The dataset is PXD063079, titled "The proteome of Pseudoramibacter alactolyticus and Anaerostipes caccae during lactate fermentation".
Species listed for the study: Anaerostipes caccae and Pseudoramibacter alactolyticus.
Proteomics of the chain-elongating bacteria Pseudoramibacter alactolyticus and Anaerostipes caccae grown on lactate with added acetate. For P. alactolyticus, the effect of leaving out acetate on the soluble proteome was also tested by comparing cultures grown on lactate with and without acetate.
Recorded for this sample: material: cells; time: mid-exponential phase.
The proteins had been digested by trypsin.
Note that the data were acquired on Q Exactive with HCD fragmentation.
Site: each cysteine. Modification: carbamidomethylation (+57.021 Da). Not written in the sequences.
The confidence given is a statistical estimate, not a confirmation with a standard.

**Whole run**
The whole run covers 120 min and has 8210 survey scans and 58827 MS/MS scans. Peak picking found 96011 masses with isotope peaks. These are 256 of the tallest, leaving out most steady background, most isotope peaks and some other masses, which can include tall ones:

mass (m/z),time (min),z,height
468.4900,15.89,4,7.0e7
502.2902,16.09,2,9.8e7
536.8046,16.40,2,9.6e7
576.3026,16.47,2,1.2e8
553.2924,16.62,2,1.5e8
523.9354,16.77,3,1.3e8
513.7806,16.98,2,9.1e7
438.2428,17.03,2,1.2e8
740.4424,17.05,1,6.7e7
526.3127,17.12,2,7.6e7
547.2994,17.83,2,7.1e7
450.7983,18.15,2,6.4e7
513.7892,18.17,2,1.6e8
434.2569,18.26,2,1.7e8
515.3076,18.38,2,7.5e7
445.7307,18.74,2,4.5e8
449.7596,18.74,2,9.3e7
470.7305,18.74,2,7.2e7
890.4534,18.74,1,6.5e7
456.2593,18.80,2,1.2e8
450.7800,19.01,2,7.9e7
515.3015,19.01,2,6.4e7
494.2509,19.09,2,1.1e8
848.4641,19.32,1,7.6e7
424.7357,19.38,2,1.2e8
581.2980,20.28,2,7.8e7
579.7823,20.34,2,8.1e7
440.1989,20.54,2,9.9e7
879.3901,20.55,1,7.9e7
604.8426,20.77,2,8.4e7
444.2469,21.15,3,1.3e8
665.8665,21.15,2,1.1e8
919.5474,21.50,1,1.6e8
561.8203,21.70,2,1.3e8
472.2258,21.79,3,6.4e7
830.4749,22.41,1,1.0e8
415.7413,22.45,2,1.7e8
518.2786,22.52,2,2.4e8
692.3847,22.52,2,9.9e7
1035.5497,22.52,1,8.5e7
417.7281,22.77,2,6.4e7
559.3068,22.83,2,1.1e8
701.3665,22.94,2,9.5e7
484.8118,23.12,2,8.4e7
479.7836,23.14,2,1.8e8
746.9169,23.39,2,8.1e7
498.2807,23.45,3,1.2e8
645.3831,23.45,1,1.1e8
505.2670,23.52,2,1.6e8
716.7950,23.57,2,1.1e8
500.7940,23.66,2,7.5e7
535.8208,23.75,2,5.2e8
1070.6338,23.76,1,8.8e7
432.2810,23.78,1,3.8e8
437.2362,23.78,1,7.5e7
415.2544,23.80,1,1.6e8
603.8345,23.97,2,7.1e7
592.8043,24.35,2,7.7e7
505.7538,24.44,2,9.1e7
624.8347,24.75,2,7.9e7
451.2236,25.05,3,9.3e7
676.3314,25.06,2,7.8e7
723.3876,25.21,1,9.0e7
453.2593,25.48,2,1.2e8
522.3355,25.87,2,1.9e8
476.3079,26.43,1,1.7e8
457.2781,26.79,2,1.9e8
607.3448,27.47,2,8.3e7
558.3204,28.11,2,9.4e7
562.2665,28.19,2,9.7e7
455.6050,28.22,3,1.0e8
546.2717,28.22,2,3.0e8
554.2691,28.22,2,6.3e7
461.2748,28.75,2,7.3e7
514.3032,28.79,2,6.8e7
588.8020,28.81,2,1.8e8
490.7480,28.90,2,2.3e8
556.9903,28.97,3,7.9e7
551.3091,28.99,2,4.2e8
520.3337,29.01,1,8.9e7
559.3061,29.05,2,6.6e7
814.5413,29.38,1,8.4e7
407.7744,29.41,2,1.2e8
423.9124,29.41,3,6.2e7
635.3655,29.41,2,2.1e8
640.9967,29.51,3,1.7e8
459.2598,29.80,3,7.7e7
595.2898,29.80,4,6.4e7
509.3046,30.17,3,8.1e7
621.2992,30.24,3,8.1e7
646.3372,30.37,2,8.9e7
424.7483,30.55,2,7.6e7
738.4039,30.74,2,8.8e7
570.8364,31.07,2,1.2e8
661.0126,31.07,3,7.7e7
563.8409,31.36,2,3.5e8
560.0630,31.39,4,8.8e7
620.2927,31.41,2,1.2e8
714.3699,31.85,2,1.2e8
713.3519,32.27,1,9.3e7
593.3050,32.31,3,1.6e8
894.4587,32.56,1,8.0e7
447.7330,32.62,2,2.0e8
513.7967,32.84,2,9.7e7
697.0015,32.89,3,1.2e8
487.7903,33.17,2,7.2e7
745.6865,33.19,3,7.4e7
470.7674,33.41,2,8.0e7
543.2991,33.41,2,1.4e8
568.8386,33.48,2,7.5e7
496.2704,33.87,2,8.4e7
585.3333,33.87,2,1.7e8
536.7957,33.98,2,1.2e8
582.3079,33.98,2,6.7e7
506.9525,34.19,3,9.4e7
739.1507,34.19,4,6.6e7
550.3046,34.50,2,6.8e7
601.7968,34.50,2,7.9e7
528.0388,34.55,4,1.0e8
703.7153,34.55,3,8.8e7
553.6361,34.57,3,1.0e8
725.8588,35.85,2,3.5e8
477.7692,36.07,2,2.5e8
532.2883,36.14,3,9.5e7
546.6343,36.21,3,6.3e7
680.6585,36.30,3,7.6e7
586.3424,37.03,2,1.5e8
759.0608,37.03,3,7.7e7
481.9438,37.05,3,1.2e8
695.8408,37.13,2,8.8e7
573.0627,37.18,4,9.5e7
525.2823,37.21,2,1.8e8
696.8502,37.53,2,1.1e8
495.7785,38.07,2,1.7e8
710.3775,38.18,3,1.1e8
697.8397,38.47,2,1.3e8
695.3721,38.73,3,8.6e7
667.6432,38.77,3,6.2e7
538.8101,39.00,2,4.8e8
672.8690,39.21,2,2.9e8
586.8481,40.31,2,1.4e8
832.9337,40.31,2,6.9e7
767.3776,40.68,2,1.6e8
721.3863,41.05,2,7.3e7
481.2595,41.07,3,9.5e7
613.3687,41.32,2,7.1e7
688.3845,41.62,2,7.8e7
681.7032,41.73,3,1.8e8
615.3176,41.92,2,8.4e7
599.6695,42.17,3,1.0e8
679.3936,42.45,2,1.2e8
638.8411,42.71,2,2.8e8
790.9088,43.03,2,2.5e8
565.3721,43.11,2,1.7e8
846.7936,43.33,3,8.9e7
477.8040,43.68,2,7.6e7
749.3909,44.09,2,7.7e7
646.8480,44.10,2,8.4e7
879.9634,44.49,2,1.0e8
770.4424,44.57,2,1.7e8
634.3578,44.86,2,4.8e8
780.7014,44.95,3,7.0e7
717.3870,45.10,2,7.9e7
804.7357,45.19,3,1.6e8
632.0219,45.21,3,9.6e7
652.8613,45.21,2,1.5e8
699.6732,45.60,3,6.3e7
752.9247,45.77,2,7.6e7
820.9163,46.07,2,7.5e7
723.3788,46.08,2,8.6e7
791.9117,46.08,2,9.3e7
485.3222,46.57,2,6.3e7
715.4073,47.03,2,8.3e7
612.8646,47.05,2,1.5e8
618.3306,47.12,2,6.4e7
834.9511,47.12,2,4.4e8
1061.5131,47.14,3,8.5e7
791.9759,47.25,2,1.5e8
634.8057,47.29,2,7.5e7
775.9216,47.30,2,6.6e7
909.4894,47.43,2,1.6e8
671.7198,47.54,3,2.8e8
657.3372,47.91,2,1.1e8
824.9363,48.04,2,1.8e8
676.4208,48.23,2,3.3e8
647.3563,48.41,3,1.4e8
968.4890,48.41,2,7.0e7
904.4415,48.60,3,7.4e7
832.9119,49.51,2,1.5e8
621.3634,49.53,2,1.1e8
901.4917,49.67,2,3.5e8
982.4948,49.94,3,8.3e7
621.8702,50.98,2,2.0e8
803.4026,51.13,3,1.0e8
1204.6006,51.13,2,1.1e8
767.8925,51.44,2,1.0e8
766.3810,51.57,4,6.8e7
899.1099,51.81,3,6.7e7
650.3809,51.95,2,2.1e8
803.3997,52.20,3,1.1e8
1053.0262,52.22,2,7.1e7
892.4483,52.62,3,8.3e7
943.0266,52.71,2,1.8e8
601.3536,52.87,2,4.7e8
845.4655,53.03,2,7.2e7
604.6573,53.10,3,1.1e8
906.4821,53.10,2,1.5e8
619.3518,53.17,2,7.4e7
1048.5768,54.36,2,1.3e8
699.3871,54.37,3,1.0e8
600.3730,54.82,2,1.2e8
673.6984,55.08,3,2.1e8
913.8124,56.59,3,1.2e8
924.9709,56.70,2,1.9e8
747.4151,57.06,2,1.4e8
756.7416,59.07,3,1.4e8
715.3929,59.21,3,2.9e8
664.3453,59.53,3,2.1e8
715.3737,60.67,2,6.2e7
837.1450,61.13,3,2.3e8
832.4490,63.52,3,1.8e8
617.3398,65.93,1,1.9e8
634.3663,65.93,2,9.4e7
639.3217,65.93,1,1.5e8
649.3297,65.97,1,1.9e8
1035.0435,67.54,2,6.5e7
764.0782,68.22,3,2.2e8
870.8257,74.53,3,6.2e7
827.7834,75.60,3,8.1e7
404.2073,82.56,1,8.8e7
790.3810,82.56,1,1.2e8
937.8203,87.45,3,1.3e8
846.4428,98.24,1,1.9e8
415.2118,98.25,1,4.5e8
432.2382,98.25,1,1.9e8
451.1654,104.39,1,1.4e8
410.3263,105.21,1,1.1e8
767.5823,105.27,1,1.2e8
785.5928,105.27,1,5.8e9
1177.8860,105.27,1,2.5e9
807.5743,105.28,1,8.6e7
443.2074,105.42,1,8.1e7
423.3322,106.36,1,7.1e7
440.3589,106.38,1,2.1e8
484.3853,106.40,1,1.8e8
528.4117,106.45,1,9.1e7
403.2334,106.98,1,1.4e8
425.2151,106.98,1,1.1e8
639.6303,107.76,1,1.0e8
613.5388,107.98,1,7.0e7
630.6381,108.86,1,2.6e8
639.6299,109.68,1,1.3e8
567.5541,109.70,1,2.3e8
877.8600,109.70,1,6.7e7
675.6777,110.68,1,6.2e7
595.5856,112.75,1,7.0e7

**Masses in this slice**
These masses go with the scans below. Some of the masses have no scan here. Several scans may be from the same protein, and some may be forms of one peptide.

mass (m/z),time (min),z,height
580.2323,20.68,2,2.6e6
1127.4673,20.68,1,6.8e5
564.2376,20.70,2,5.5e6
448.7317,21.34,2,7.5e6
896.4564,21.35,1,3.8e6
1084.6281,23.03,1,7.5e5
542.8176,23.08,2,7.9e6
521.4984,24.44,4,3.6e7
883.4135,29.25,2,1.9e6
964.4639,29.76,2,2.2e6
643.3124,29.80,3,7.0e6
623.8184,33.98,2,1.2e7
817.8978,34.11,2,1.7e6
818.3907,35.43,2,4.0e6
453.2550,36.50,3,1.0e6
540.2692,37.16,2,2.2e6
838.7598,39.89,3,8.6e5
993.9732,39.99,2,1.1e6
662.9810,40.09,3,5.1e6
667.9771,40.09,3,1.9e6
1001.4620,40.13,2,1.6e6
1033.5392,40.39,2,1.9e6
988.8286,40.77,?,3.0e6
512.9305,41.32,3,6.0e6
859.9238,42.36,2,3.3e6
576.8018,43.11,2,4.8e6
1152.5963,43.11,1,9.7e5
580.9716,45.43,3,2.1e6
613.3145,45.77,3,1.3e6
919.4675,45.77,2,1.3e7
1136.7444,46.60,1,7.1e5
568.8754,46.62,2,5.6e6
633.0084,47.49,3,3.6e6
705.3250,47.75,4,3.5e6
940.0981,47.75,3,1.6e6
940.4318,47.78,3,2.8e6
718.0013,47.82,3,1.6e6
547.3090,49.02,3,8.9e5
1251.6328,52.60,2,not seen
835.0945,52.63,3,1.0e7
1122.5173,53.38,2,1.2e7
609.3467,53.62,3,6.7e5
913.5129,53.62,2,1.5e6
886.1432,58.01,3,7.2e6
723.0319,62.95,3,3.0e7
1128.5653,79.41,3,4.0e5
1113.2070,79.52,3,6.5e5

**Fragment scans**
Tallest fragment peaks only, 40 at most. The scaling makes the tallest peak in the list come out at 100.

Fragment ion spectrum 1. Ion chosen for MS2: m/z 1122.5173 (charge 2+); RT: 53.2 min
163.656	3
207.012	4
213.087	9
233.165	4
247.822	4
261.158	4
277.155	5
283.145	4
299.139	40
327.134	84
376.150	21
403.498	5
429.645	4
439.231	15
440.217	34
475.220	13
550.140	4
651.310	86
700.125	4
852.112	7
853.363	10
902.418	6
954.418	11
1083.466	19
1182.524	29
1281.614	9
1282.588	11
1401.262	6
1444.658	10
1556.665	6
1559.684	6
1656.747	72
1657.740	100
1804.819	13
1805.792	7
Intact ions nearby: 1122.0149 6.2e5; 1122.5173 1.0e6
Peak annotations: 439.231 = y3 | 651.310 = y5 | 853.363 = y7 | 954.418 = y8 | 1083.466 = y9 | 1182.524 = y10 | 1281.614 = y11 | 1444.658 = y12 | 1559.684 = y13 | 1656.747 = y14 | 902.418 = y15++ | 327.134 = b2 | 440.217 = b3 | 1804.819 = b15 | 299.139 = a2 | 213.087 = int PD | 233.165 = int LF-CO | 261.158 = int LF | 277.155 = int YL | 376.150 = int PDY | 475.220 = int PDYV | 1657.740 = y14 13C
Putative peptide: YYLFPDYVVETSDPDYTR via the M+1 peak (prob. 0.99)
Source protein: Maltose-6'-phosphate glucosidase MalH (malH, B0MHY0, Anaerostipes caccae)

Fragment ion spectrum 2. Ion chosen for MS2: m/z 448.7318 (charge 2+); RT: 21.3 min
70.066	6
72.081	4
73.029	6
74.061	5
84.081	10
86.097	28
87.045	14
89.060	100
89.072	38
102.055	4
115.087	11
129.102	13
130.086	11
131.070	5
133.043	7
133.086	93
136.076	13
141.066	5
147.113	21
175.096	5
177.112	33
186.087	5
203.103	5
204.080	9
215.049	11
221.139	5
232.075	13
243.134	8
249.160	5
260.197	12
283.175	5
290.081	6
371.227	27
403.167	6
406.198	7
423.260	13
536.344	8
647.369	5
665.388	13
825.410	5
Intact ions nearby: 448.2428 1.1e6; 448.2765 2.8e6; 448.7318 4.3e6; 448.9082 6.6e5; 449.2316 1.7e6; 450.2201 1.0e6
Peak annotations: 147.113 = y1 | 260.197 = y2 | 423.260 = y3 | 536.344 = y4 | 665.388 = y5 | 825.410 = y6 | 232.075 = b2 | 129.102 = y1-H2O | 130.086 = y1-NH3 | 204.080 = a2 | 403.167 = int CEI | 406.198 = int EIY | 84.081 = imm. K-NH3 | 86.097 = imm. L/I | 102.055 = imm. E | 133.043 = imm. C(cam) | 136.076 = imm. Y
Putative peptide: ACEIYLK (prob. 0.99)
Source protein: Maltose-6'-phosphate glucosidase MalH (malH, B0MHY0, Anaerostipes caccae)

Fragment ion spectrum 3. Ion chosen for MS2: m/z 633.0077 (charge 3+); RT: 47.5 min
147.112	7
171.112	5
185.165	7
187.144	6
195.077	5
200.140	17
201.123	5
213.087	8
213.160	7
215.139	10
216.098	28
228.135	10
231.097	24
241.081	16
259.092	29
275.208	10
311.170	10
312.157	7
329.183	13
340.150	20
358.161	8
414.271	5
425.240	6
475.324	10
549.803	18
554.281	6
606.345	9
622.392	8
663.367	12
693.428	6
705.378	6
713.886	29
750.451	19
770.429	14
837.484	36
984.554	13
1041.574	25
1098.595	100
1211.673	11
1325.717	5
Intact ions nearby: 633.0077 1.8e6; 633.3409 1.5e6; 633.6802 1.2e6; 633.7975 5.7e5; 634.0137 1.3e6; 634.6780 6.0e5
Peak annotations: 147.112 = y1 | 275.208 = y2 | 475.324 = y4 | 622.392 = y5 | 693.428 = y6 | 750.451 = y7 | 837.484 = y8 | 984.554 = y9 | 1041.574 = y10 | 1098.595 = y11 | 549.803 = y11++ | 1211.673 = y12 | 606.345 = y12++ | 1325.717 = y13 | 663.367 = y13++ | 713.886 = y14++ | 770.429 = y15++ | 259.092 = b2 | 358.161 = b3 | 705.378 = y14-NH3++ | 241.081 = b2-H2O | 340.150 = b3-H2O | 554.281 = b5-H2O | 231.097 = a2 | 171.112 = int IG | 185.165 = int VL-CO | 187.144 = int LT-CO | 200.140 = int NI-CO | 201.123 = int SL | 213.160 = int VL | 215.139 = int LT | 216.098 = int TN | 228.135 = int NI | 311.170 = int LTN-H2O | 329.183 = int LTN
Putative peptide: EEVLTNIGGFSGAFSLKK (prob. 0.99)
Source protein: Phosphoribosylformylglycinamidine cyclo-ligase (purM, B0MGP9, Anaerostipes caccae)

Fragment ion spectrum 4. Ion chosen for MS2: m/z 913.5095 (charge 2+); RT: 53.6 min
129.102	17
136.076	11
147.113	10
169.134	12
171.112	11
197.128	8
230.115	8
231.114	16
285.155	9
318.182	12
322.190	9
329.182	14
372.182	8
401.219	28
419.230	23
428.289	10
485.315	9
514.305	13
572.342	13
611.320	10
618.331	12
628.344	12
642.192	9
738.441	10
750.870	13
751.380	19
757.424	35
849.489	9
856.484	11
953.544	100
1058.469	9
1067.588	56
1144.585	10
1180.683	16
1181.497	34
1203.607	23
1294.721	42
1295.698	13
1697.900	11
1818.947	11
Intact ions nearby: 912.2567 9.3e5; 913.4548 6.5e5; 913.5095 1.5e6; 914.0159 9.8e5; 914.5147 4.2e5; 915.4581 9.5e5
Peak annotations: 147.113 = y1 | 428.289 = y4 | 485.315 = y5 | 572.342 = y6 | 757.424 = y8 | 856.484 = y9 | 953.544 = y10 | 1067.588 = y11 | 1180.683 = y12 | 1294.721 = y13 | 171.112 = b2 | 318.182 = b3 | 419.230 = b4 | 129.102 = y1-H2O | 401.219 = b4-H2O | 514.305 = b5-H2O | 628.344 = b6-H2O | 169.134 = int PV-CO | 197.128 = int PV | 285.155 = int VGQ | 329.182 = int TIN
Putative peptide: GIFTINLNPVGQSGPLAK (prob. 0.90)
Source protein: PTS system, glucitol/sorbitol-specific, IIBC component (ANACAC_02590, B0MG80, Anaerostipes caccae)

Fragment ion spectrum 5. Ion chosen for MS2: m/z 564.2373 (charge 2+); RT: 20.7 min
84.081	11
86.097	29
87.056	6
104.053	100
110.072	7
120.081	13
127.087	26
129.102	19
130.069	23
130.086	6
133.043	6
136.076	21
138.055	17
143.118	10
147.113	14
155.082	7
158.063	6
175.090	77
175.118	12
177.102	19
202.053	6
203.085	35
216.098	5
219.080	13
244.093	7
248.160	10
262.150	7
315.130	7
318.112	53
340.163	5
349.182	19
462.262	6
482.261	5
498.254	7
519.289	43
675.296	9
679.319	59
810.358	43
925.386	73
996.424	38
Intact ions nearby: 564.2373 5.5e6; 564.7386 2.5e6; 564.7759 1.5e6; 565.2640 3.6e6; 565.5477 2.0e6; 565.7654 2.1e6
Peak annotations: 175.118 = y1 | 262.150 = y2 | 349.182 = y3 | 462.262 = y4 | 519.289 = y5 | 679.319 = y6 | 340.163 = y6++ | 810.358 = y7 | 925.386 = y8 | 996.424 = y9 | 203.085 = b2 | 318.112 = b3 | 175.090 = a2 | 86.097 = imm. L/I | 104.053 = imm. M | 133.043 = imm. C(cam)
Putative peptide: MADMCGLSSR (prob. 0.99)
Source protein: Maltose-6'-phosphate glucosidase MalH (malH, B0MHY0, Anaerostipes caccae)

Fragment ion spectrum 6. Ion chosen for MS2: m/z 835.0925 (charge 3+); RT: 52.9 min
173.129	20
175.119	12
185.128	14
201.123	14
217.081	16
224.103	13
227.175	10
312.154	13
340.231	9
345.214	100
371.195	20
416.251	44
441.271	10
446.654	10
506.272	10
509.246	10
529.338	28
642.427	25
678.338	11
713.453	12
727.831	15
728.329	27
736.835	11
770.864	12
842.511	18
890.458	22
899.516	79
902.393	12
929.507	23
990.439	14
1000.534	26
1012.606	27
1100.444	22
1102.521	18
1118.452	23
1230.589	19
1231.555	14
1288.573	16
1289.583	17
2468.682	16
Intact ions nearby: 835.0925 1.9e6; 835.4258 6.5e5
Peak annotations: 345.214 = y3 | 416.251 = y4 | 529.338 = y5 | 642.427 = y6 | 713.453 = y7 | 842.511 = y8 | 899.516 = y9 | 1012.606 = y10 | 217.081 = b2 | 1118.452 = b9 | 1231.555 = b10 | 1288.573 = b11 | 312.154 = b3-H2O | 1100.444 = b9-H2O | 736.835 = b13-H2O++ | 173.129 = int SL-CO | 185.128 = int AL | 201.123 = int SL | 227.175 = int LL | 371.195 = int LGEA | 1289.583 = b11 13C
Putative peptide: ESLETYHEELGTTLGEALLAPTK via the M+1 peak (prob. 0.99)
Source protein: Phosphoribosylformylglycinamidine cyclo-ligase (purM, B0MGP9, Anaerostipes caccae)

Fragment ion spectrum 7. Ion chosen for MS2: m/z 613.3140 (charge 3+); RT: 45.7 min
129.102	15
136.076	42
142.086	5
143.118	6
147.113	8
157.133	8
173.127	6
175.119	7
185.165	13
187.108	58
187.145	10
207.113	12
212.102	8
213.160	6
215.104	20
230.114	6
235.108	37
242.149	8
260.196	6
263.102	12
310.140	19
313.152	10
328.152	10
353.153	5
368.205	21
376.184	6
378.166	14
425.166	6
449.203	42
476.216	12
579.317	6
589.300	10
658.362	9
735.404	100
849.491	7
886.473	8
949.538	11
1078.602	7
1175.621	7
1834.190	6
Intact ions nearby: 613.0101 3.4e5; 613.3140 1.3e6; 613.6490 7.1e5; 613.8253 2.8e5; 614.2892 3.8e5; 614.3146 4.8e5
Peak annotations: 147.113 = y1 | 260.196 = y2 | 735.404 = y6 | 368.205 = y6++ | 949.538 = y8 | 1175.621 = y10 | 215.104 = b2 | 378.166 = b3 | 449.203 = b4 | 129.102 = y1-H2O | 579.317 = y10-H2O++ | 187.108 = a2 | 207.113 = int YA-CO | 212.102 = int PN | 235.108 = int YA | 310.140 = int PET-H2O | 313.152 = int PNT | 328.152 = int PET | 476.216 = int PNTY | 589.300 = int PNTYL | 136.076 = imm. Y
Putative peptide: DVYAVDPETIPNTYLK (prob. 0.99)
Source protein: Maltose-6'-phosphate glucosidase MalH (malH, B0MHY0, Anaerostipes caccae)

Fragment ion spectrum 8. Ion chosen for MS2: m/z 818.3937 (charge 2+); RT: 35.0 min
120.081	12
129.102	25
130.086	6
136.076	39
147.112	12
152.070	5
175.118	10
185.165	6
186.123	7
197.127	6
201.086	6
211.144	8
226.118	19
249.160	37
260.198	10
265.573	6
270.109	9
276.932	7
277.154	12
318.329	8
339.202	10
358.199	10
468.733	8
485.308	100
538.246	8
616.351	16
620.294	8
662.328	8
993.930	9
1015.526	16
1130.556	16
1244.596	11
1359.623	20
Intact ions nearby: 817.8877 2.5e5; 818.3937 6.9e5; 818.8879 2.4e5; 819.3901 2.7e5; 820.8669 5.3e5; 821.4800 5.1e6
Peak annotations: 147.112 = y1 | 260.198 = y2 | 485.308 = y4 | 616.351 = y5 | 1015.526 = y9 | 1130.556 = y10 | 1244.596 = y11 | 1359.623 = y12 | 277.154 = b2 | 129.102 = y1-H2O | 130.086 = y1-NH3 | 249.160 = a2 | 226.118 = int PQ | 339.202 = int PQI | 136.076 = imm. Y
Putative peptide: IYDNN[+0.9840]GNDLMPQIK (prob. 0.98)
Source protein: Maltose-6'-phosphate glucosidase MalH (malH, B0MHY0, Anaerostipes caccae)

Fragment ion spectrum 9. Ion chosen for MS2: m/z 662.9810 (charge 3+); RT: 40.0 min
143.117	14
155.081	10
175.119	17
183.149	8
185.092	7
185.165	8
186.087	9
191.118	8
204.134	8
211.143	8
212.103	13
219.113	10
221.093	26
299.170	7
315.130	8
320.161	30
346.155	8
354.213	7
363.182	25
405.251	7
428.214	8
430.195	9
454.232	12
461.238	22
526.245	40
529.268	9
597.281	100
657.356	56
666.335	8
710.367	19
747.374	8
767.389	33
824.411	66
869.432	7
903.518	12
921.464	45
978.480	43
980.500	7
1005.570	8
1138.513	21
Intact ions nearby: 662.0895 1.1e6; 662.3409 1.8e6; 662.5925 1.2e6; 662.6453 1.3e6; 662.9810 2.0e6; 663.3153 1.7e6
Peak annotations: 175.119 = y1 | 363.182 = y3 | 526.245 = y4 | 597.281 = y5 | 710.367 = y6 | 767.389 = y7 | 824.411 = y8 | 921.464 = y9 | 461.238 = y9++ | 978.480 = y10 | 1138.513 = y11 | 221.093 = b2 | 320.161 = b3 | 747.374 = b7 | 346.155 = y3-NH3 | 155.081 = int GP | 186.087 = int GQ | 212.103 = int GPG | 299.170 = int LGQ | 315.130 = int GQE | 428.214 = int LGQE
Putative peptide: YGVLGQETCGPGGIAYGMR via the M+1 peak (prob. 0.99)
Source protein: Maltose-6'-phosphate glucosidase MalH (malH, B0MHY0, Anaerostipes caccae)

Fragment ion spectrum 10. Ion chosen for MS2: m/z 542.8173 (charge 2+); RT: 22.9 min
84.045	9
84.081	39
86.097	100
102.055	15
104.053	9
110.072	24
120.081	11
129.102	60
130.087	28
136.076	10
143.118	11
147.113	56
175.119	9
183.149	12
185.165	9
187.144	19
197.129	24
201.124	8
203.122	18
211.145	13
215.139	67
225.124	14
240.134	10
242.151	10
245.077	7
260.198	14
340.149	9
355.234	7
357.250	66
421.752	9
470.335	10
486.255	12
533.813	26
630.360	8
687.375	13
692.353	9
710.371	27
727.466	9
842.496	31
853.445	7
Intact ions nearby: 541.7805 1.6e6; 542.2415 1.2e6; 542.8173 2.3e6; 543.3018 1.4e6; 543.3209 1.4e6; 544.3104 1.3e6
Peak annotations: 147.113 = y1 | 260.198 = y2 | 357.250 = y3 | 470.335 = y4 | 727.466 = y6 | 842.496 = y7 | 421.752 = y7++ | 129.102 = y1-H2O | 130.087 = y1-NH3 | 355.234 = y6-H2O++ | 225.124 = b2-H2O | 340.149 = b3-H2O | 710.371 = b6-H2O | 102.055 = a1 | 215.139 = a2 | 533.813 = parent-H2O++ | 183.149 = int IP-CO | 211.145 = int IP | 245.077 = int DE | 486.255 = int LDEK | 84.045 = imm. E-H2O | 84.081 = imm. K-NH3 | 86.097 = imm. L/I
Putative peptide: ELDEKIPLK (prob. 0.99)
Source protein: Maltose-6'-phosphate glucosidase MalH (malH, B0MHY0, Anaerostipes caccae)

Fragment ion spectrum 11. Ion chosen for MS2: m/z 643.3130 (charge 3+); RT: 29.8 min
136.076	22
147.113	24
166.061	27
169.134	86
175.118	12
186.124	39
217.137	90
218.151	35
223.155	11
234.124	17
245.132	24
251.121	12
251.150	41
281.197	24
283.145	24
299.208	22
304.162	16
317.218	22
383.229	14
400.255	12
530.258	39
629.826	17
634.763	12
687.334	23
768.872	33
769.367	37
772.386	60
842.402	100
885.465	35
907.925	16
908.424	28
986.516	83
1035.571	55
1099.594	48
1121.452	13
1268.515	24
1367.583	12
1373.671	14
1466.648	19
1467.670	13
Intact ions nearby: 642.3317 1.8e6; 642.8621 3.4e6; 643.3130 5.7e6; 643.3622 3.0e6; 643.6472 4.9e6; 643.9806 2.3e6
Peak annotations: 147.113 = y1 | 218.151 = y2 | 317.218 = y3 | 629.826 = y11++ | 1373.671 = y12 | 687.334 = y12++ | 768.872 = y13++ | 842.402 = y14++ | 907.925 = y15++ | 245.132 = b2 | 217.137 = a2 | 136.076 = imm. Y | 769.367 = y13++ 13C | 908.424 = y15++ 13C
Putative peptide: IMFYDNDAERQEVVAK (prob. 0.99)
Source protein: Maltose-6'-phosphate glucosidase MalH (malH, B0MHY0, Anaerostipes caccae)
Further peaks fit a co-eluting peptide: GKLTIEIPEER, charge 2, m/z 642.86; its peaks: 175.118 = y1 | 186.124 = b2 | 299.208 = b3 | 304.162 = y2 | 400.255 = b4 | 530.258 = y4 | 772.386 = y6 | 885.465 = y7 | 986.516 = y8 | 1099.594 = y9

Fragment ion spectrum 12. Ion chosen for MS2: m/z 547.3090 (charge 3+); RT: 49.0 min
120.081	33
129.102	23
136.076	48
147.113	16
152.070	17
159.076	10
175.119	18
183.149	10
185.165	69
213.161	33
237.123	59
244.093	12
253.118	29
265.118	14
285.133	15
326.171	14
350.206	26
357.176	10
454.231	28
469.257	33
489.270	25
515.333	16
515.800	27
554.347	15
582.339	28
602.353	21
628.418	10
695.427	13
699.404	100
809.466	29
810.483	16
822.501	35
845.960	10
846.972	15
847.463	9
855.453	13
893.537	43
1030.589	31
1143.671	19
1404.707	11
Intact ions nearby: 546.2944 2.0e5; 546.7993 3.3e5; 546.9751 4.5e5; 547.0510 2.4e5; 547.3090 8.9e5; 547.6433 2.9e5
Peak annotations: 147.113 = y1 | 489.270 = y4 | 602.353 = y5 | 699.404 = y6 | 350.206 = y6++ | 469.257 = b4 | 582.339 = b5 | 695.427 = b6 | 809.466 = b7 | 129.102 = y1-H2O | 554.347 = a5 | 326.171 = int PLD | 357.176 = int LDQ | 454.231 = int PLDQ | 120.081 = imm. F
Putative peptide: LAFHIINMPLDQVK via the M+1 peak (prob. 0.99)
Source protein: Recombination protein RecR (recR, B0MHW2, Anaerostipes caccae)

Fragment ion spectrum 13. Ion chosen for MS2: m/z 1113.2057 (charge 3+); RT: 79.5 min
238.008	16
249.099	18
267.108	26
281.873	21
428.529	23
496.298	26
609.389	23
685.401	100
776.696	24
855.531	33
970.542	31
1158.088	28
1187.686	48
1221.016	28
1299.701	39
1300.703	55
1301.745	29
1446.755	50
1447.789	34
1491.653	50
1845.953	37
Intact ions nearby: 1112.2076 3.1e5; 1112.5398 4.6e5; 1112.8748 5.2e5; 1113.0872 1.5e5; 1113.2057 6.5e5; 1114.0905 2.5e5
Peak annotations: 496.298 = y4 | 609.389 = y5 | 855.531 = y7 | 970.542 = y8 | 1299.701 = y11 | 1446.755 = y12 | 267.108 = b2 | 249.099 = b2-H2O | 1300.703 = y11 13C
Putative peptide: EHAPEIEFGYTTDPETAFTDIDFVLAHIR via the M+3 peak (prob. 0.90)
Source protein: Maltose-6'-phosphate glucosidase MalH (malH, B0MHY0, Anaerostipes caccae)

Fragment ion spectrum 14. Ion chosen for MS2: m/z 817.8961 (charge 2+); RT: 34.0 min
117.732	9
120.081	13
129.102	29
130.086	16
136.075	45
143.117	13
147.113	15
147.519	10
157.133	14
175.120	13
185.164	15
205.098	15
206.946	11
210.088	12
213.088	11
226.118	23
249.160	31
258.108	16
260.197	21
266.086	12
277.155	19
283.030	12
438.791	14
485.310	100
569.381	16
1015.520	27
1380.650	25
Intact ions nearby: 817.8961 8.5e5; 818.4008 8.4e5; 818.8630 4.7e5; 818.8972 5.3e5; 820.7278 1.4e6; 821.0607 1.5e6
Relative to scan 8, the neutral mass is about 1.00 Da lighter. Shared peaks include scan 8's b2, y1, y2, y4 and y9.
Peak annotations: 147.113 = y1 | 260.197 = y2 | 485.310 = y4 | 1015.520 = y9 | 277.155 = b2 | 129.102 = y1-H2O | 130.086 = y1-NH3 | 249.160 = a2 | 226.118 = int PQ | 136.075 = imm. Y
Putative peptide: IYDNNGNDLMPQIK (prob. 0.90)
Source protein: Maltose-6'-phosphate glucosidase MalH (malH, B0MHY0, Anaerostipes caccae)

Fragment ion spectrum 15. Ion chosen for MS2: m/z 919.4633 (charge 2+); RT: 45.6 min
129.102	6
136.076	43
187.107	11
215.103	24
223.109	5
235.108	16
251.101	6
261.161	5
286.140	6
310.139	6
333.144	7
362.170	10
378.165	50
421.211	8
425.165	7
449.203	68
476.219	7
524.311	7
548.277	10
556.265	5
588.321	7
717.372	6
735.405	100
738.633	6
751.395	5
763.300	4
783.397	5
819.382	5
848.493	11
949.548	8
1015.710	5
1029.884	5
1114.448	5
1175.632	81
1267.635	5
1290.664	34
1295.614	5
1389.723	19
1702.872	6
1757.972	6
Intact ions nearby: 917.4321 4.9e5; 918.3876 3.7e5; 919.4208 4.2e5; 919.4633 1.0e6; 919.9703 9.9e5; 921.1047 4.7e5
Same neutral mass as scan 7, in a different charge state and at about the same time. Recurring here: that scan's b2, b3, b4, y6, y8 and y10.
Peak annotations: 524.311 = y4 | 735.405 = y6 | 848.493 = y7 | 949.548 = y8 | 1175.632 = y10 | 588.321 = y10++ | 1290.664 = y11 | 1389.723 = y12 | 215.103 = b2 | 378.165 = b3 | 449.203 = b4 | 548.277 = b5 | 129.102 = y1-H2O | 187.107 = a2 | 421.211 = a4 | 235.108 = int YA | 286.140 = int AVD | 476.219 = int PNTY | 136.076 = imm. Y
Putative peptide: DVYAVDPETIPNTYLK (prob. 0.99)
Source protein: Maltose-6'-phosphate glucosidase MalH (malH, B0MHY0, Anaerostipes caccae)

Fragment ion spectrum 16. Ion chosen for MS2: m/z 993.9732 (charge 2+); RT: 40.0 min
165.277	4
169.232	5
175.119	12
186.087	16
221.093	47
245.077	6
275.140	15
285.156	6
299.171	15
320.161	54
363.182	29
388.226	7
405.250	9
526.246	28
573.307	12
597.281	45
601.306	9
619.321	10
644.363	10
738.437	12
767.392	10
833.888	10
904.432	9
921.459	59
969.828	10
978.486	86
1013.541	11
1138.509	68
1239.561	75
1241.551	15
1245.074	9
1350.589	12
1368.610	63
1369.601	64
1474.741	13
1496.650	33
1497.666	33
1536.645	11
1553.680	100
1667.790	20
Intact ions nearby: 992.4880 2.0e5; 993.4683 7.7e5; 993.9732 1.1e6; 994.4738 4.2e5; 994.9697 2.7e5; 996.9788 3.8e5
Peak annotations: 175.119 = y1 | 363.182 = y3 | 526.246 = y4 | 597.281 = y5 | 767.392 = y7 | 921.459 = y9 | 978.486 = y10 | 1138.509 = y11 | 1239.561 = y12 | 1368.610 = y13 | 1496.650 = y14 | 1553.680 = y15 | 833.888 = y16++ | 221.093 = b2 | 320.161 = b3 | 904.432 = y9-NH3 | 1350.589 = y13-H2O | 1536.645 = y15-NH3 | 601.306 = b6-NH3 | 186.087 = int GQ | 299.171 = int LGQ | 1497.666 = y14 13C
Putative peptide: YGVLGQETCGPGGIAYGMR via the M+1 peak (prob. 0.99)
Source protein: Maltose-6'-phosphate glucosidase MalH (malH, B0MHY0, Anaerostipes caccae)

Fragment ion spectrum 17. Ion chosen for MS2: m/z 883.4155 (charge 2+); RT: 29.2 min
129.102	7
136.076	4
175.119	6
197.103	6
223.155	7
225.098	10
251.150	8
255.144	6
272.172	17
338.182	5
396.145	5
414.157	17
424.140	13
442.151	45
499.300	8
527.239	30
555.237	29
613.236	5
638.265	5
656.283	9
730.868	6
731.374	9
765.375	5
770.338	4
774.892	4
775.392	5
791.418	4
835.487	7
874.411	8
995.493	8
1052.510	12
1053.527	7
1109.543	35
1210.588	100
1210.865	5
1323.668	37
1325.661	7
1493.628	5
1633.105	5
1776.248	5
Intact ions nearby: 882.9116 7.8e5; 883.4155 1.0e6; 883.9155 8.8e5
Peak annotations: 175.119 = y1 | 272.172 = y2 | 499.300 = y4 | 995.493 = y8 | 1052.510 = y9 | 1109.543 = y10 | 1210.588 = y11 | 1323.668 = y12 | 730.868 = y13++ | 442.151 = b4 | 555.237 = b5 | 656.283 = b6 | 255.144 = y2-NH3 | 765.375 = y14-H2O++ | 424.140 = b4-H2O | 638.265 = b6-H2O | 414.157 = a4 | 527.239 = a5 | 874.411 = parent-NH3++ | 197.103 = int SH-CO | 223.155 = int HI-CO | 225.098 = int SH | 251.150 = int HI | 338.182 = int SHI | 136.076 = imm. Y | 731.374 = y13++ 13C
Putative peptide: GCSHITGGGFYENIPR via the M+1 peak (prob. 0.99)
Source protein: Phosphoribosylformylglycinamidine cyclo-ligase (purM, B0MGP9, Anaerostipes caccae)

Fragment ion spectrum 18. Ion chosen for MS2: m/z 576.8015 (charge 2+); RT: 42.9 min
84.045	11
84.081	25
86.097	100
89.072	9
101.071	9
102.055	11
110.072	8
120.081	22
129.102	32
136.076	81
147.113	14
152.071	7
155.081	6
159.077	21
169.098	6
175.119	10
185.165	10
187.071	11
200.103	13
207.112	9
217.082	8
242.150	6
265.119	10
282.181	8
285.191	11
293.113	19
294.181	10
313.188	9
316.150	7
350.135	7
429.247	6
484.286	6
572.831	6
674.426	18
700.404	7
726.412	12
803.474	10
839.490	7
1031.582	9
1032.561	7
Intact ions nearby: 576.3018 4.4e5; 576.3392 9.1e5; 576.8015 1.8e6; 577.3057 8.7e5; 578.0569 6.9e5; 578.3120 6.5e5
Peak annotations: 147.113 = y1 | 294.181 = y2 | 674.426 = y6 | 803.474 = y7 | 187.071 = b2 | 350.135 = b3 | 129.102 = y1-H2O | 159.077 = a2 | 169.098 = int PA | 265.119 = int YE-CO | 282.181 = int PAI | 293.113 = int YE | 84.045 = imm. E-H2O | 84.081 = imm. K-NH3 | 86.097 = imm. L/I | 102.055 = imm. E | 120.081 = imm. F | 136.076 = imm. Y
Putative peptide: DAYEVPAIFK (prob. 0.99)
Source protein: Phosphoribosylformylglycinamidine cyclo-ligase (purM, B0MGP9, Anaerostipes caccae)

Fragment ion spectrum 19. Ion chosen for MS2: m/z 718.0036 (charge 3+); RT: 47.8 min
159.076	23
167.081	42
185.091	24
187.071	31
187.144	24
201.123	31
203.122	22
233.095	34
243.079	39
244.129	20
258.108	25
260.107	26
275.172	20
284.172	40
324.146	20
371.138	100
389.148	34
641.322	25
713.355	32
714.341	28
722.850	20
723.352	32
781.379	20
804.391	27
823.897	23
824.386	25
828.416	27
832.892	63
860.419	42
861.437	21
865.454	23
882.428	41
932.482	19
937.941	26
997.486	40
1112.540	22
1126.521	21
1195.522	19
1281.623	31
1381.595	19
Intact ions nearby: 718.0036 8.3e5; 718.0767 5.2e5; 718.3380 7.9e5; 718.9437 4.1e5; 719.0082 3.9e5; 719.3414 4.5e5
Peak annotations: 284.172 = y2 | 713.355 = y5 | 860.419 = y6 | 997.486 = y7 | 1281.623 = y10 | 641.322 = y10++ | 722.850 = y11++ | 804.391 = y12++ | 832.892 = y13++ | 882.428 = y14++ | 389.148 = b3 | 714.341 = y11-NH3++ | 824.386 = y13-NH3++ | 937.941 = y15-NH3++ | 243.079 = b2-H2O | 371.138 = b3-H2O | 233.095 = a2 | 260.107 = int MQ | 324.146 = int WH | 723.352 = y11++ 13C
Putative peptide: EMQVGYYGLNHFGWWHK (prob. 0.99)
Source protein: Maltose-6'-phosphate glucosidase MalH (malH, B0MHY0, Anaerostipes caccae)

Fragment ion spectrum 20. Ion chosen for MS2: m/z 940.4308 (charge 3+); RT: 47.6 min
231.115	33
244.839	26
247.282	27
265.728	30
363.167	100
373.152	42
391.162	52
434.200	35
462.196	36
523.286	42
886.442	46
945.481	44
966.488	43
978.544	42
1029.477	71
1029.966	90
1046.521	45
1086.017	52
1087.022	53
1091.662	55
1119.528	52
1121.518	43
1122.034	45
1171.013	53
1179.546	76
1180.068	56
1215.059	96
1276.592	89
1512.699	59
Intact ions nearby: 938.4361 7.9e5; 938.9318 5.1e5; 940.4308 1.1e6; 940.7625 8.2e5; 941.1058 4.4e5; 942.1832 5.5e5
Peak annotations: 523.286 = y4 | 945.481 = y7 | 1276.592 = y10 | 1512.699 = y12 | 1029.477 = y17++ | 1086.017 = y18++ | 1121.518 = y19++ | 391.162 = b4 | 462.196 = b5 | 373.152 = b4-H2O | 363.167 = a4 | 434.200 = a5
Putative peptide: AN[+0.9840]GFADALSDTNQHVDESWVHTFQK via the M+1 peak (prob. 0.90)
Source protein: Maltose-6'-phosphate glucosidase MalH (malH, B0MHY0, Anaerostipes caccae)

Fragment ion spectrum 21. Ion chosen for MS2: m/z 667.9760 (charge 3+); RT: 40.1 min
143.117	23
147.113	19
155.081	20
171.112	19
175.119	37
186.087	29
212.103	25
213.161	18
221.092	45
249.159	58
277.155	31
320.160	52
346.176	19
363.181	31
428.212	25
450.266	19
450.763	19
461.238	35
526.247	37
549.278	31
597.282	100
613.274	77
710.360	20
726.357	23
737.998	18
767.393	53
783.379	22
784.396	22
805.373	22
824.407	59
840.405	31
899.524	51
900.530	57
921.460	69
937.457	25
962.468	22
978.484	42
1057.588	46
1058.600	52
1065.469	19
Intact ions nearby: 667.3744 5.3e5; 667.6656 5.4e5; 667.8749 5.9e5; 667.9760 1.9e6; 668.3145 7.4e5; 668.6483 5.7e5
Peak annotations: 175.119 = y1 | 363.181 = y3 | 526.247 = y4 | 597.282 = y5 | 710.360 = y6 | 767.393 = y7 | 824.407 = y8 | 937.457 = y9 | 221.092 = b2 | 320.160 = b3 | 1065.469 = b10 | 428.212 = int LGQE
Putative peptide: YGVLGQETCGP[+15.9949]GGIAYGMR (prob. 0.90); else YGVLGQETCGPGGIAYGM[+15.9949]R (prob. 0.10)
These differ only in where the modification sits.
Source protein: Maltose-6'-phosphate glucosidase MalH (malH, B0MHY0, Anaerostipes caccae)

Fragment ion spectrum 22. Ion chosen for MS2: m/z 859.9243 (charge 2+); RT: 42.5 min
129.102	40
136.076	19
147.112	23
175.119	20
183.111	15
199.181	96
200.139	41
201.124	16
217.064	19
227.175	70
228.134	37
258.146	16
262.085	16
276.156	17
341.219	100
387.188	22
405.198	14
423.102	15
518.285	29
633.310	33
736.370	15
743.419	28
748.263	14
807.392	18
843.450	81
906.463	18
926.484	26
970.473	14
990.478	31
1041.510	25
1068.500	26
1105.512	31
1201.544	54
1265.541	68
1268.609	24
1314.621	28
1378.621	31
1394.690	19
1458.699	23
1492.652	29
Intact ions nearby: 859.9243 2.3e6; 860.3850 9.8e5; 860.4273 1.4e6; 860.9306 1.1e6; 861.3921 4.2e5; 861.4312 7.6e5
Peak annotations: 147.112 = y1 | 276.156 = y2 | 405.198 = y3 | 518.285 = y4 | 633.310 = y5 | 843.450 = y7 | 990.478 = y8 | 1105.512 = y9 | 1265.541 = y10 | 1378.621 = y11 | 1492.652 = y12 | 227.175 = b2 | 341.219 = b3 | 1201.544 = b10 | 1314.621 = b11 | 129.102 = y1-H2O | 258.146 = y2-H2O | 387.188 = y3-H2O | 926.484 = y8-CH4SO | 1041.510 = y9-CH4SO | 199.181 = a2 | 200.139 = int LN-CO | 228.134 = int LN | 423.102 = int CDM[+15.9949]
Putative peptide: ILNICDM[+15.9949]PIDLEEK (prob. 0.99)
Source protein: Maltose-6'-phosphate glucosidase MalH (malH, B0MHY0, Anaerostipes caccae)

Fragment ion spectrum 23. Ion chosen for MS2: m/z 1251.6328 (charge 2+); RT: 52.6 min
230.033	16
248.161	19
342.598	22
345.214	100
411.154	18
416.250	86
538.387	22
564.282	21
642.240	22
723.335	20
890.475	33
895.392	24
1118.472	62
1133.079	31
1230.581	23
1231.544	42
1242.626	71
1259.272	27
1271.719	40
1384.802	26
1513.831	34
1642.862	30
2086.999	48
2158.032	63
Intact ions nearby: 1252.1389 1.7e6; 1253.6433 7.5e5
Peak annotations: 248.161 = y2 | 345.214 = y3 | 416.250 = y4 | 1271.719 = y13 | 1384.802 = y14 | 1513.831 = y15 | 1642.862 = y16 | 890.475 = y17++ | 1118.472 = b9 | 1231.544 = b10 | 895.392 = b16++ | 2086.999 = b19 | 2158.032 = b20 | 1242.626 = parent-H2O++
Putative peptide: ESLETYHEELGTTLGEALLAPTK (prob. 0.90)
Source protein: Phosphoribosylformylglycinamidine cyclo-ligase (purM, B0MGP9, Anaerostipes caccae)

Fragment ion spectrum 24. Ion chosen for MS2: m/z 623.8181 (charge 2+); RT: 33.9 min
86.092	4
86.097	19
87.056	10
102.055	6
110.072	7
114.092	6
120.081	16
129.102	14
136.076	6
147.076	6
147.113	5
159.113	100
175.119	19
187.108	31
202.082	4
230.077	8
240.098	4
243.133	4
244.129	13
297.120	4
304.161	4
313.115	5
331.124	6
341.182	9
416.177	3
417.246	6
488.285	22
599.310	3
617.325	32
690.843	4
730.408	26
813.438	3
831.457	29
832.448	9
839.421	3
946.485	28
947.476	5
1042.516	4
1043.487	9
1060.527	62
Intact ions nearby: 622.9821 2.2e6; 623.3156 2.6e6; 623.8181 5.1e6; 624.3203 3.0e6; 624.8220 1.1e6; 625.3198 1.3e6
Peak annotations: 175.119 = y1 | 304.161 = y2 | 417.246 = y3 | 488.285 = y4 | 617.325 = y5 | 730.408 = y6 | 831.457 = y7 | 946.485 = y8 | 1060.527 = y9 | 187.108 = b2 | 416.177 = b4 | 599.310 = y5-H2O | 1042.516 = y9-H2O | 159.113 = a2 | 202.082 = int ND-CO | 230.077 = int ND | 243.133 = int LE | 313.115 = int NDT-H2O | 331.124 = int NDT | 86.097 = imm. L/I | 87.056 = imm. N | 102.055 = imm. E
Putative peptide: SVNDTLEALER (prob. 0.99)
Source protein: Phosphoribosylformylglycinamidine cyclo-ligase (purM, B0MGP9, Anaerostipes caccae)

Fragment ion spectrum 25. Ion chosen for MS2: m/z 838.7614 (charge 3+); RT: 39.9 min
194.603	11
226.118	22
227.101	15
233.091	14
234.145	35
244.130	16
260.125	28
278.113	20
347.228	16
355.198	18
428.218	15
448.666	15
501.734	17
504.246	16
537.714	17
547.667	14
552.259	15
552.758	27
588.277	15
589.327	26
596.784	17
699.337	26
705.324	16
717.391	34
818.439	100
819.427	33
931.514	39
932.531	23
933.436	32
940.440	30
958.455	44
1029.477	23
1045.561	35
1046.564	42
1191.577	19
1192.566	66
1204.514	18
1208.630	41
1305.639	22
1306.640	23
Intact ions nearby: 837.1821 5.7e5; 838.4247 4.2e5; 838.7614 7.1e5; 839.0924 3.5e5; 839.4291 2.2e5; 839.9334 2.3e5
Peak annotations: 234.145 = y2 | 347.228 = y3 | 589.327 = y5 | 717.391 = y6 | 818.439 = y7 | 931.514 = y8 | 1045.561 = y9 | 1208.630 = y10 | 260.125 = b3 | 958.455 = b9 | 1192.566 = b11 | 596.784 = b11++ | 1305.639 = b12 | 940.440 = b9-H2O | 552.259 = b10-H2O++ | 227.101 = int PE | 244.130 = int KD | 278.113 = int YN | 355.198 = int PEK | 699.337 = int PEKDQT | 552.758 = b10-H2O++ 13C | 1046.564 = y9 13C | 1306.640 = b12 13C
Putative peptide: SATPEKDQTYALYNLTQNQLSK via the M+1 peak (prob. 0.99)
Source protein: tRNA-specific 2-thiouridylase MnmA (mnmA, B0MA17, Anaerostipes caccae)

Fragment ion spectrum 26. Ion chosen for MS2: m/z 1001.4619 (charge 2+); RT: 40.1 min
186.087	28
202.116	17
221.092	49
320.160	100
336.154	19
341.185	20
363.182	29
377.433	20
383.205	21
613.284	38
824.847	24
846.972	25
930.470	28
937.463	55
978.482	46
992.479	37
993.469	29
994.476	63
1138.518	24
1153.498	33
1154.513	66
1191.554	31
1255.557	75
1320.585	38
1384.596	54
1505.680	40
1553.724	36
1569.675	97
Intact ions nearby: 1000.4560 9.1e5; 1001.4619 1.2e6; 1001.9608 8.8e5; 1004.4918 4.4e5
Same neutral mass as scan 21, in a different charge state and at about the same time. A modification may sit on another residue here, which would move the fragments between the two sites. Recurring here: scan 21's b2, b3 and y9.
Peak annotations: 937.463 = y9 | 994.476 = y10 | 1154.513 = y11 | 1255.557 = y12 | 1384.596 = y13 | 1569.675 = y15 | 221.092 = b2 | 320.160 = b3 | 1191.554 = y12-CH4SO | 1505.680 = y15-CH4SO | 186.087 = int GQ
Putative peptide: YGVLGQETCGPGGIAYGM[+15.9949]R (prob. 0.98)
Source protein: Maltose-6'-phosphate glucosidase MalH (malH, B0MHY0, Anaerostipes caccae)

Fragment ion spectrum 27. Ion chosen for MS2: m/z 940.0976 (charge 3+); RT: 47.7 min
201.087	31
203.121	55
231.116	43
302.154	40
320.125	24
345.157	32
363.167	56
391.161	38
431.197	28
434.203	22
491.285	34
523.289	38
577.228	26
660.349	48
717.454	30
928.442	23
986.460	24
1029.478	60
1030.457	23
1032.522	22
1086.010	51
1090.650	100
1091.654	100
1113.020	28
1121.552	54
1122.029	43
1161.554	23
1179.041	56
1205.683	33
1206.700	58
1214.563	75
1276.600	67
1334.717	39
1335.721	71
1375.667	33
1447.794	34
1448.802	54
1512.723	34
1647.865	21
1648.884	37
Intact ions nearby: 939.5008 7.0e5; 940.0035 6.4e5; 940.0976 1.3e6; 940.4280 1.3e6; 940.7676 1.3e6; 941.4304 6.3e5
Peak annotations: 523.289 = y4 | 660.349 = y5 | 1032.522 = y8 | 1161.554 = y9 | 1276.600 = y10 | 1375.667 = y11 | 1512.723 = y12 | 928.442 = y15++ | 1029.478 = y17++ | 1086.010 = y18++ | 1121.552 = y19++ | 1179.041 = y20++ | 1214.563 = y21++ | 391.161 = b4 | 577.228 = b6 | 1113.020 = y19-NH3++ | 363.167 = a4 | 320.125 = int N[+0.9840]GF
Putative peptide: AN[+0.9840]GFADALSDTNQHVDESWVHTFQK (prob. 0.95)
Source protein: Maltose-6'-phosphate glucosidase MalH (malH, B0MHY0, Anaerostipes caccae)

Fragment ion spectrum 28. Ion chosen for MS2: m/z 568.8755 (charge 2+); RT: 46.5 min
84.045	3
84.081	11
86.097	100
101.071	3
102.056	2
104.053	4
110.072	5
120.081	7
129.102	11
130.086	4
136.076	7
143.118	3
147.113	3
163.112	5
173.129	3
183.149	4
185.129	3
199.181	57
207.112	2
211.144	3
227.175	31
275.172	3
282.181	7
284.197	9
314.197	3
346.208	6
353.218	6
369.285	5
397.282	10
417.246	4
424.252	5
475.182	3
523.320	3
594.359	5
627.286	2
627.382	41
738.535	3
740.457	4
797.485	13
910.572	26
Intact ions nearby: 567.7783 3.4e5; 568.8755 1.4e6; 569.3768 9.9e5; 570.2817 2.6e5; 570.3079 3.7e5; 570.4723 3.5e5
Peak annotations: 147.113 = y1 | 275.172 = y3 | 346.208 = y4 | 417.246 = y5 | 627.382 = y7 | 314.197 = y7++ | 797.485 = y9 | 910.572 = y10 | 227.175 = b2 | 397.282 = b4 | 129.102 = y1-H2O | 130.086 = y1-NH3 | 199.181 = a2 | 369.285 = a4 | 183.149 = int IP-CO | 185.129 = int LA | 211.144 = int IP | 282.181 = int PLA | 284.197 = int ILG | 353.218 = int PLAA | 424.252 = int PLAAA | 84.081 = imm. K-NH3 | 86.097 = imm. L/I
Putative peptide: IILGIPLAAAGK (prob. 0.99)
Source protein: DUF2148 domain-containing protein (ANACAC_00048, B0M921, Anaerostipes caccae)

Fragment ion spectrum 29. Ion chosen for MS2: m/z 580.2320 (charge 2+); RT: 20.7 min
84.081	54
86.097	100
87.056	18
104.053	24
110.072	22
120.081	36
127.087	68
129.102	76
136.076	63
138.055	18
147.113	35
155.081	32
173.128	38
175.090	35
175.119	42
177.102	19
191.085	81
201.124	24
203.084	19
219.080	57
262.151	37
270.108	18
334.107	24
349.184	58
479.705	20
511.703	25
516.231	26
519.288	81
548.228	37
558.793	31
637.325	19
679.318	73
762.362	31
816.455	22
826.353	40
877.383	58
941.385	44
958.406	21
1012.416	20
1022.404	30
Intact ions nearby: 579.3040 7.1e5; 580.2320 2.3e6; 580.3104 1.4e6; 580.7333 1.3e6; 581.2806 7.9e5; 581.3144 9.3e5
Against scan 5, the neutral mass is about 31.99 Da heavier. Recurring here: scan 5's y1, y2, y3, y5 and y6.
Peak annotations: 175.119 = y1 | 262.151 = y2 | 349.184 = y3 | 519.288 = y5 | 679.318 = y6 | 826.353 = y7 | 941.385 = y8 | 1012.416 = y9 | 219.080 = b2 | 334.107 = b3 | 877.383 = y8-CH4SO | 155.081 = b2-CH4SO | 270.108 = b3-CH4SO | 191.085 = a2 | 548.228 = parent-CH4SO++ | 173.128 = int LS-CO | 201.124 = int LS | 86.097 = imm. L/I | 104.053 = imm. M
Putative peptide: M[+15.9949]ADM[+15.9949]CGLSSR (prob. 0.99)
Source protein: Maltose-6'-phosphate glucosidase MalH (malH, B0MHY0, Anaerostipes caccae)

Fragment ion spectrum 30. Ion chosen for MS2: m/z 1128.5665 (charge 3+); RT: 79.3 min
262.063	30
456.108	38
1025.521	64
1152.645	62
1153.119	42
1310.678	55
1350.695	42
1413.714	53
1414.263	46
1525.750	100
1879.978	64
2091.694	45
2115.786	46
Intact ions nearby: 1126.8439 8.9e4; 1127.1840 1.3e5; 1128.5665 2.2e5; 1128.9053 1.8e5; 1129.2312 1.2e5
Peak annotations: 1025.521 = y9 | 1310.678 = y12 | 1525.750 = y15 | 1879.978 = y19
Putative peptide: ENQSVCVFDPVDLGIALGSAVSVASLNHVDNR via the M+1 peak (prob. 0.55)
Source protein: DUF2148 domain-containing protein (ANACAC_00048, B0M921, Anaerostipes caccae), if the peptide is right

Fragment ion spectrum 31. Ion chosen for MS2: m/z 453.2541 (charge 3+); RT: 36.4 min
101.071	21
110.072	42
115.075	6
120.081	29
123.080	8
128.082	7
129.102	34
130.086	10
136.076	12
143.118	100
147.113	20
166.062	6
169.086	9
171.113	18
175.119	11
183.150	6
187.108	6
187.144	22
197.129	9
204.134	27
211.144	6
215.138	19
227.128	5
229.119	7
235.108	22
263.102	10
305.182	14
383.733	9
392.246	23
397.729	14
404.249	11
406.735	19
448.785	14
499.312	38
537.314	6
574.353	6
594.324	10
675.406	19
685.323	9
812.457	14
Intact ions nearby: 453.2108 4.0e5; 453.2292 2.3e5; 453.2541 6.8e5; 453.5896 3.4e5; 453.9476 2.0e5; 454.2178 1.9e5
Peak annotations: 147.113 = y1 | 204.134 = y2 | 305.182 = y3 | 404.249 = y4 | 574.353 = y6 | 675.406 = y7 | 812.457 = y8 | 406.735 = y8++ | 594.324 = y11++ | 171.113 = b2 | 129.102 = y1-H2O | 130.086 = y1-NH3 | 187.108 = y2-NH3 | 397.729 = y8-H2O++ | 143.118 = a2 | 229.119 = int LD | 235.108 = int DF-CO | 263.102 = int DF | 110.072 = imm. H | 120.081 = imm. F
Putative peptide: GLDFIHTAVVTGK (prob. 0.99)
Source protein: DUF2148 domain-containing protein (ANACAC_00048, B0M921, Anaerostipes caccae)

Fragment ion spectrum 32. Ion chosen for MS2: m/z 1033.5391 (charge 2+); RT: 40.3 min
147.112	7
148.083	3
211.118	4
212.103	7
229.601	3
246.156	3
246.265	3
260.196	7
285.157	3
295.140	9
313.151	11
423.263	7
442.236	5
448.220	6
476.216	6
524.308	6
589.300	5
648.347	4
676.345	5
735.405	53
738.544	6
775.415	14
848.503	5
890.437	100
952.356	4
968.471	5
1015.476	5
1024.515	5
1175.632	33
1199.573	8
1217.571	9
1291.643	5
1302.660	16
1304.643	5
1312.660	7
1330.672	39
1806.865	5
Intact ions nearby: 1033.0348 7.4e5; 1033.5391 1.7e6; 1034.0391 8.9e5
Peak annotations: 147.112 = y1 | 260.196 = y2 | 423.263 = y3 | 524.308 = y4 | 735.405 = y6 | 848.503 = y7 | 1175.632 = y10 | 442.236 = b4 | 676.345 = b6 | 775.415 = b7 | 890.437 = b8 | 1217.571 = b11 | 1330.672 = b12 | 211.118 = b2-NH3 | 1199.573 = b11-H2O | 1312.660 = b12-H2O | 648.347 = a6 | 1024.515 = parent-NH3++ | 212.103 = int PN | 295.140 = int PNT-H2O | 313.151 = int PNT | 476.216 = int PNTY | 589.300 = int PNTYL
Putative peptide: ARDVYAVDPETIPNTYLK via the M+1 peak (prob. 0.99)
Source protein: Maltose-6'-phosphate glucosidase MalH (malH, B0MHY0, Anaerostipes caccae)

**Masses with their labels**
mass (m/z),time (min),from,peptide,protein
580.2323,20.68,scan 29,M[+15.9949]ADM[+15.9949]CGLSSR,malH
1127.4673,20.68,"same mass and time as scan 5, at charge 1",MADMCGLSSR,malH
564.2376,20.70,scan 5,MADMCGLSSR,malH
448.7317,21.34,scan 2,ACEIYLK,malH
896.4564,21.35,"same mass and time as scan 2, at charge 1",ACEIYLK,malH
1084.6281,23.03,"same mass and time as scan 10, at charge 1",ELDEKIPLK,malH
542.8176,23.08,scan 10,ELDEKIPLK,malH
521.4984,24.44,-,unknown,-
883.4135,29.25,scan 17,GCSHITGGGFYENIPR via the M+1 peak,purM
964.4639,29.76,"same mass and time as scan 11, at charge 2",IMFYDNDAERQEVVAK,malH
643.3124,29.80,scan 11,IMFYDNDAERQEVVAK,malH
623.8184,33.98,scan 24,SVNDTLEALER,purM
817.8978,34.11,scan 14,IYDNNGNDLMPQIK,malH
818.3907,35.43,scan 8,IYDNN[+0.9840]GNDLMPQIK,malH
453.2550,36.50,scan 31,GLDFIHTAVVTGK,DUF2148 domain-containing protein (B0M921)
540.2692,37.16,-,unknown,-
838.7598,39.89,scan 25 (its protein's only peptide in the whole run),SATPEKDQTYALYNLTQNQLSK via the M+1 peak,mnmA (rests on one peptide)
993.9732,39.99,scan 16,YGVLGQETCGPGGIAYGMR via the M+1 peak,malH
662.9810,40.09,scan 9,YGVLGQETCGPGGIAYGMR via the M+1 peak,malH
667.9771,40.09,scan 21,YGVLGQETCGP[+15.9949]GGIAYGMR (site uncertain),malH
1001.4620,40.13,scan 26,YGVLGQETCGPGGIAYGM[+15.9949]R,malH
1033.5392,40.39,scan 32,ARDVYAVDPETIPNTYLK via the M+1 peak,malH
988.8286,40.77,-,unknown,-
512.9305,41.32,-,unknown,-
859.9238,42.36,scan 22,ILNICDM[+15.9949]PIDLEEK,malH
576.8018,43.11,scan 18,DAYEVPAIFK,purM
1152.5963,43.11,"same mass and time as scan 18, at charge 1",DAYEVPAIFK,purM
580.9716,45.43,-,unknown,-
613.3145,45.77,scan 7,DVYAVDPETIPNTYLK,malH
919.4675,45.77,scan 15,DVYAVDPETIPNTYLK,malH
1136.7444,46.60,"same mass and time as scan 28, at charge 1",IILGIPLAAAGK,DUF2148 domain-containing protein (B0M921)
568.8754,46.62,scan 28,IILGIPLAAAGK,DUF2148 domain-containing protein (B0M921)
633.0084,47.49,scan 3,EEVLTNIGGFSGAFSLKK,purM
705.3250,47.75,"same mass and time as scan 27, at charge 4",AN[+0.9840]GFADALSDTNQHVDESWVHTFQK,malH
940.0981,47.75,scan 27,AN[+0.9840]GFADALSDTNQHVDESWVHTFQK,malH
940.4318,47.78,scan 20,AN[+0.9840]GFADALSDTNQHVDESWVHTFQK via the M+1 peak,malH
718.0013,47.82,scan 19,EMQVGYYGLNHFGWWHK,malH
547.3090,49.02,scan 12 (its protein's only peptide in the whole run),LAFHIINMPLDQVK via the M+1 peak,recR (rests on one peptide)
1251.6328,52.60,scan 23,ESLETYHEELGTTLGEALLAPTK,purM
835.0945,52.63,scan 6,ESLETYHEELGTTLGEALLAPTK via the M+1 peak,purM
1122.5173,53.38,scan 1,YYLFPDYVVETSDPDYTR via the M+1 peak,malH
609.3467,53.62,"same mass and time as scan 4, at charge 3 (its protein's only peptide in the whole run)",GIFTINLNPVGQSGPLAK,"PTS system, glucitol/sorbitol-specific, IIBC component (B0MG80) (rests on one peptide)"
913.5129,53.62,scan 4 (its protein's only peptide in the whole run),GIFTINLNPVGQSGPLAK,"PTS system, glucitol/sorbitol-specific, IIBC component (B0MG80) (rests on one peptide)"
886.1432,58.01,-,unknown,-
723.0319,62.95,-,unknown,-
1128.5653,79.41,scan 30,ENQSVCVFDPVDLGIALGSAVSVASLNHVDNR via the M+1 peak (uncertain),"DUF2148 domain-containing protein (B0M921), if the peptide is right"
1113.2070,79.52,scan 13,EHAPEIEFGYTTDPETAFTDIDFVLAHIR via the M+3 peak,malH

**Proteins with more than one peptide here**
- Scans 1, 2, 5, 7, 8, 9, 10, 11, 13, 14, 15, 16, 19, 20, 21, 22, 26, 27, 29 and 32: 13 peptides of Maltose-6'-phosphate glucosidase MalH (malH, B0MHY0, Anaerostipes caccae). These scans cover residues 60-111, 119-146, 190-213, 215-245 and 250-310 of its 467 residues.
- Scans 3, 6, 17, 18, 23 and 24: 5 peptides of Phosphoribosylformylglycinamidine cyclo-ligase (purM, B0MGP9, Anaerostipes caccae). These scans cover residues 30-47, 202-224, 242-257, 270-279 and 310-320 of its 341 residues.
- Scans 28 and 31: 2 peptides of DUF2148 domain-containing protein (ANACAC_00048, B0M921, Anaerostipes caccae). These scans cover residues 32-44 and 159-170 of its 177 residues. Scan 30 may belong here too.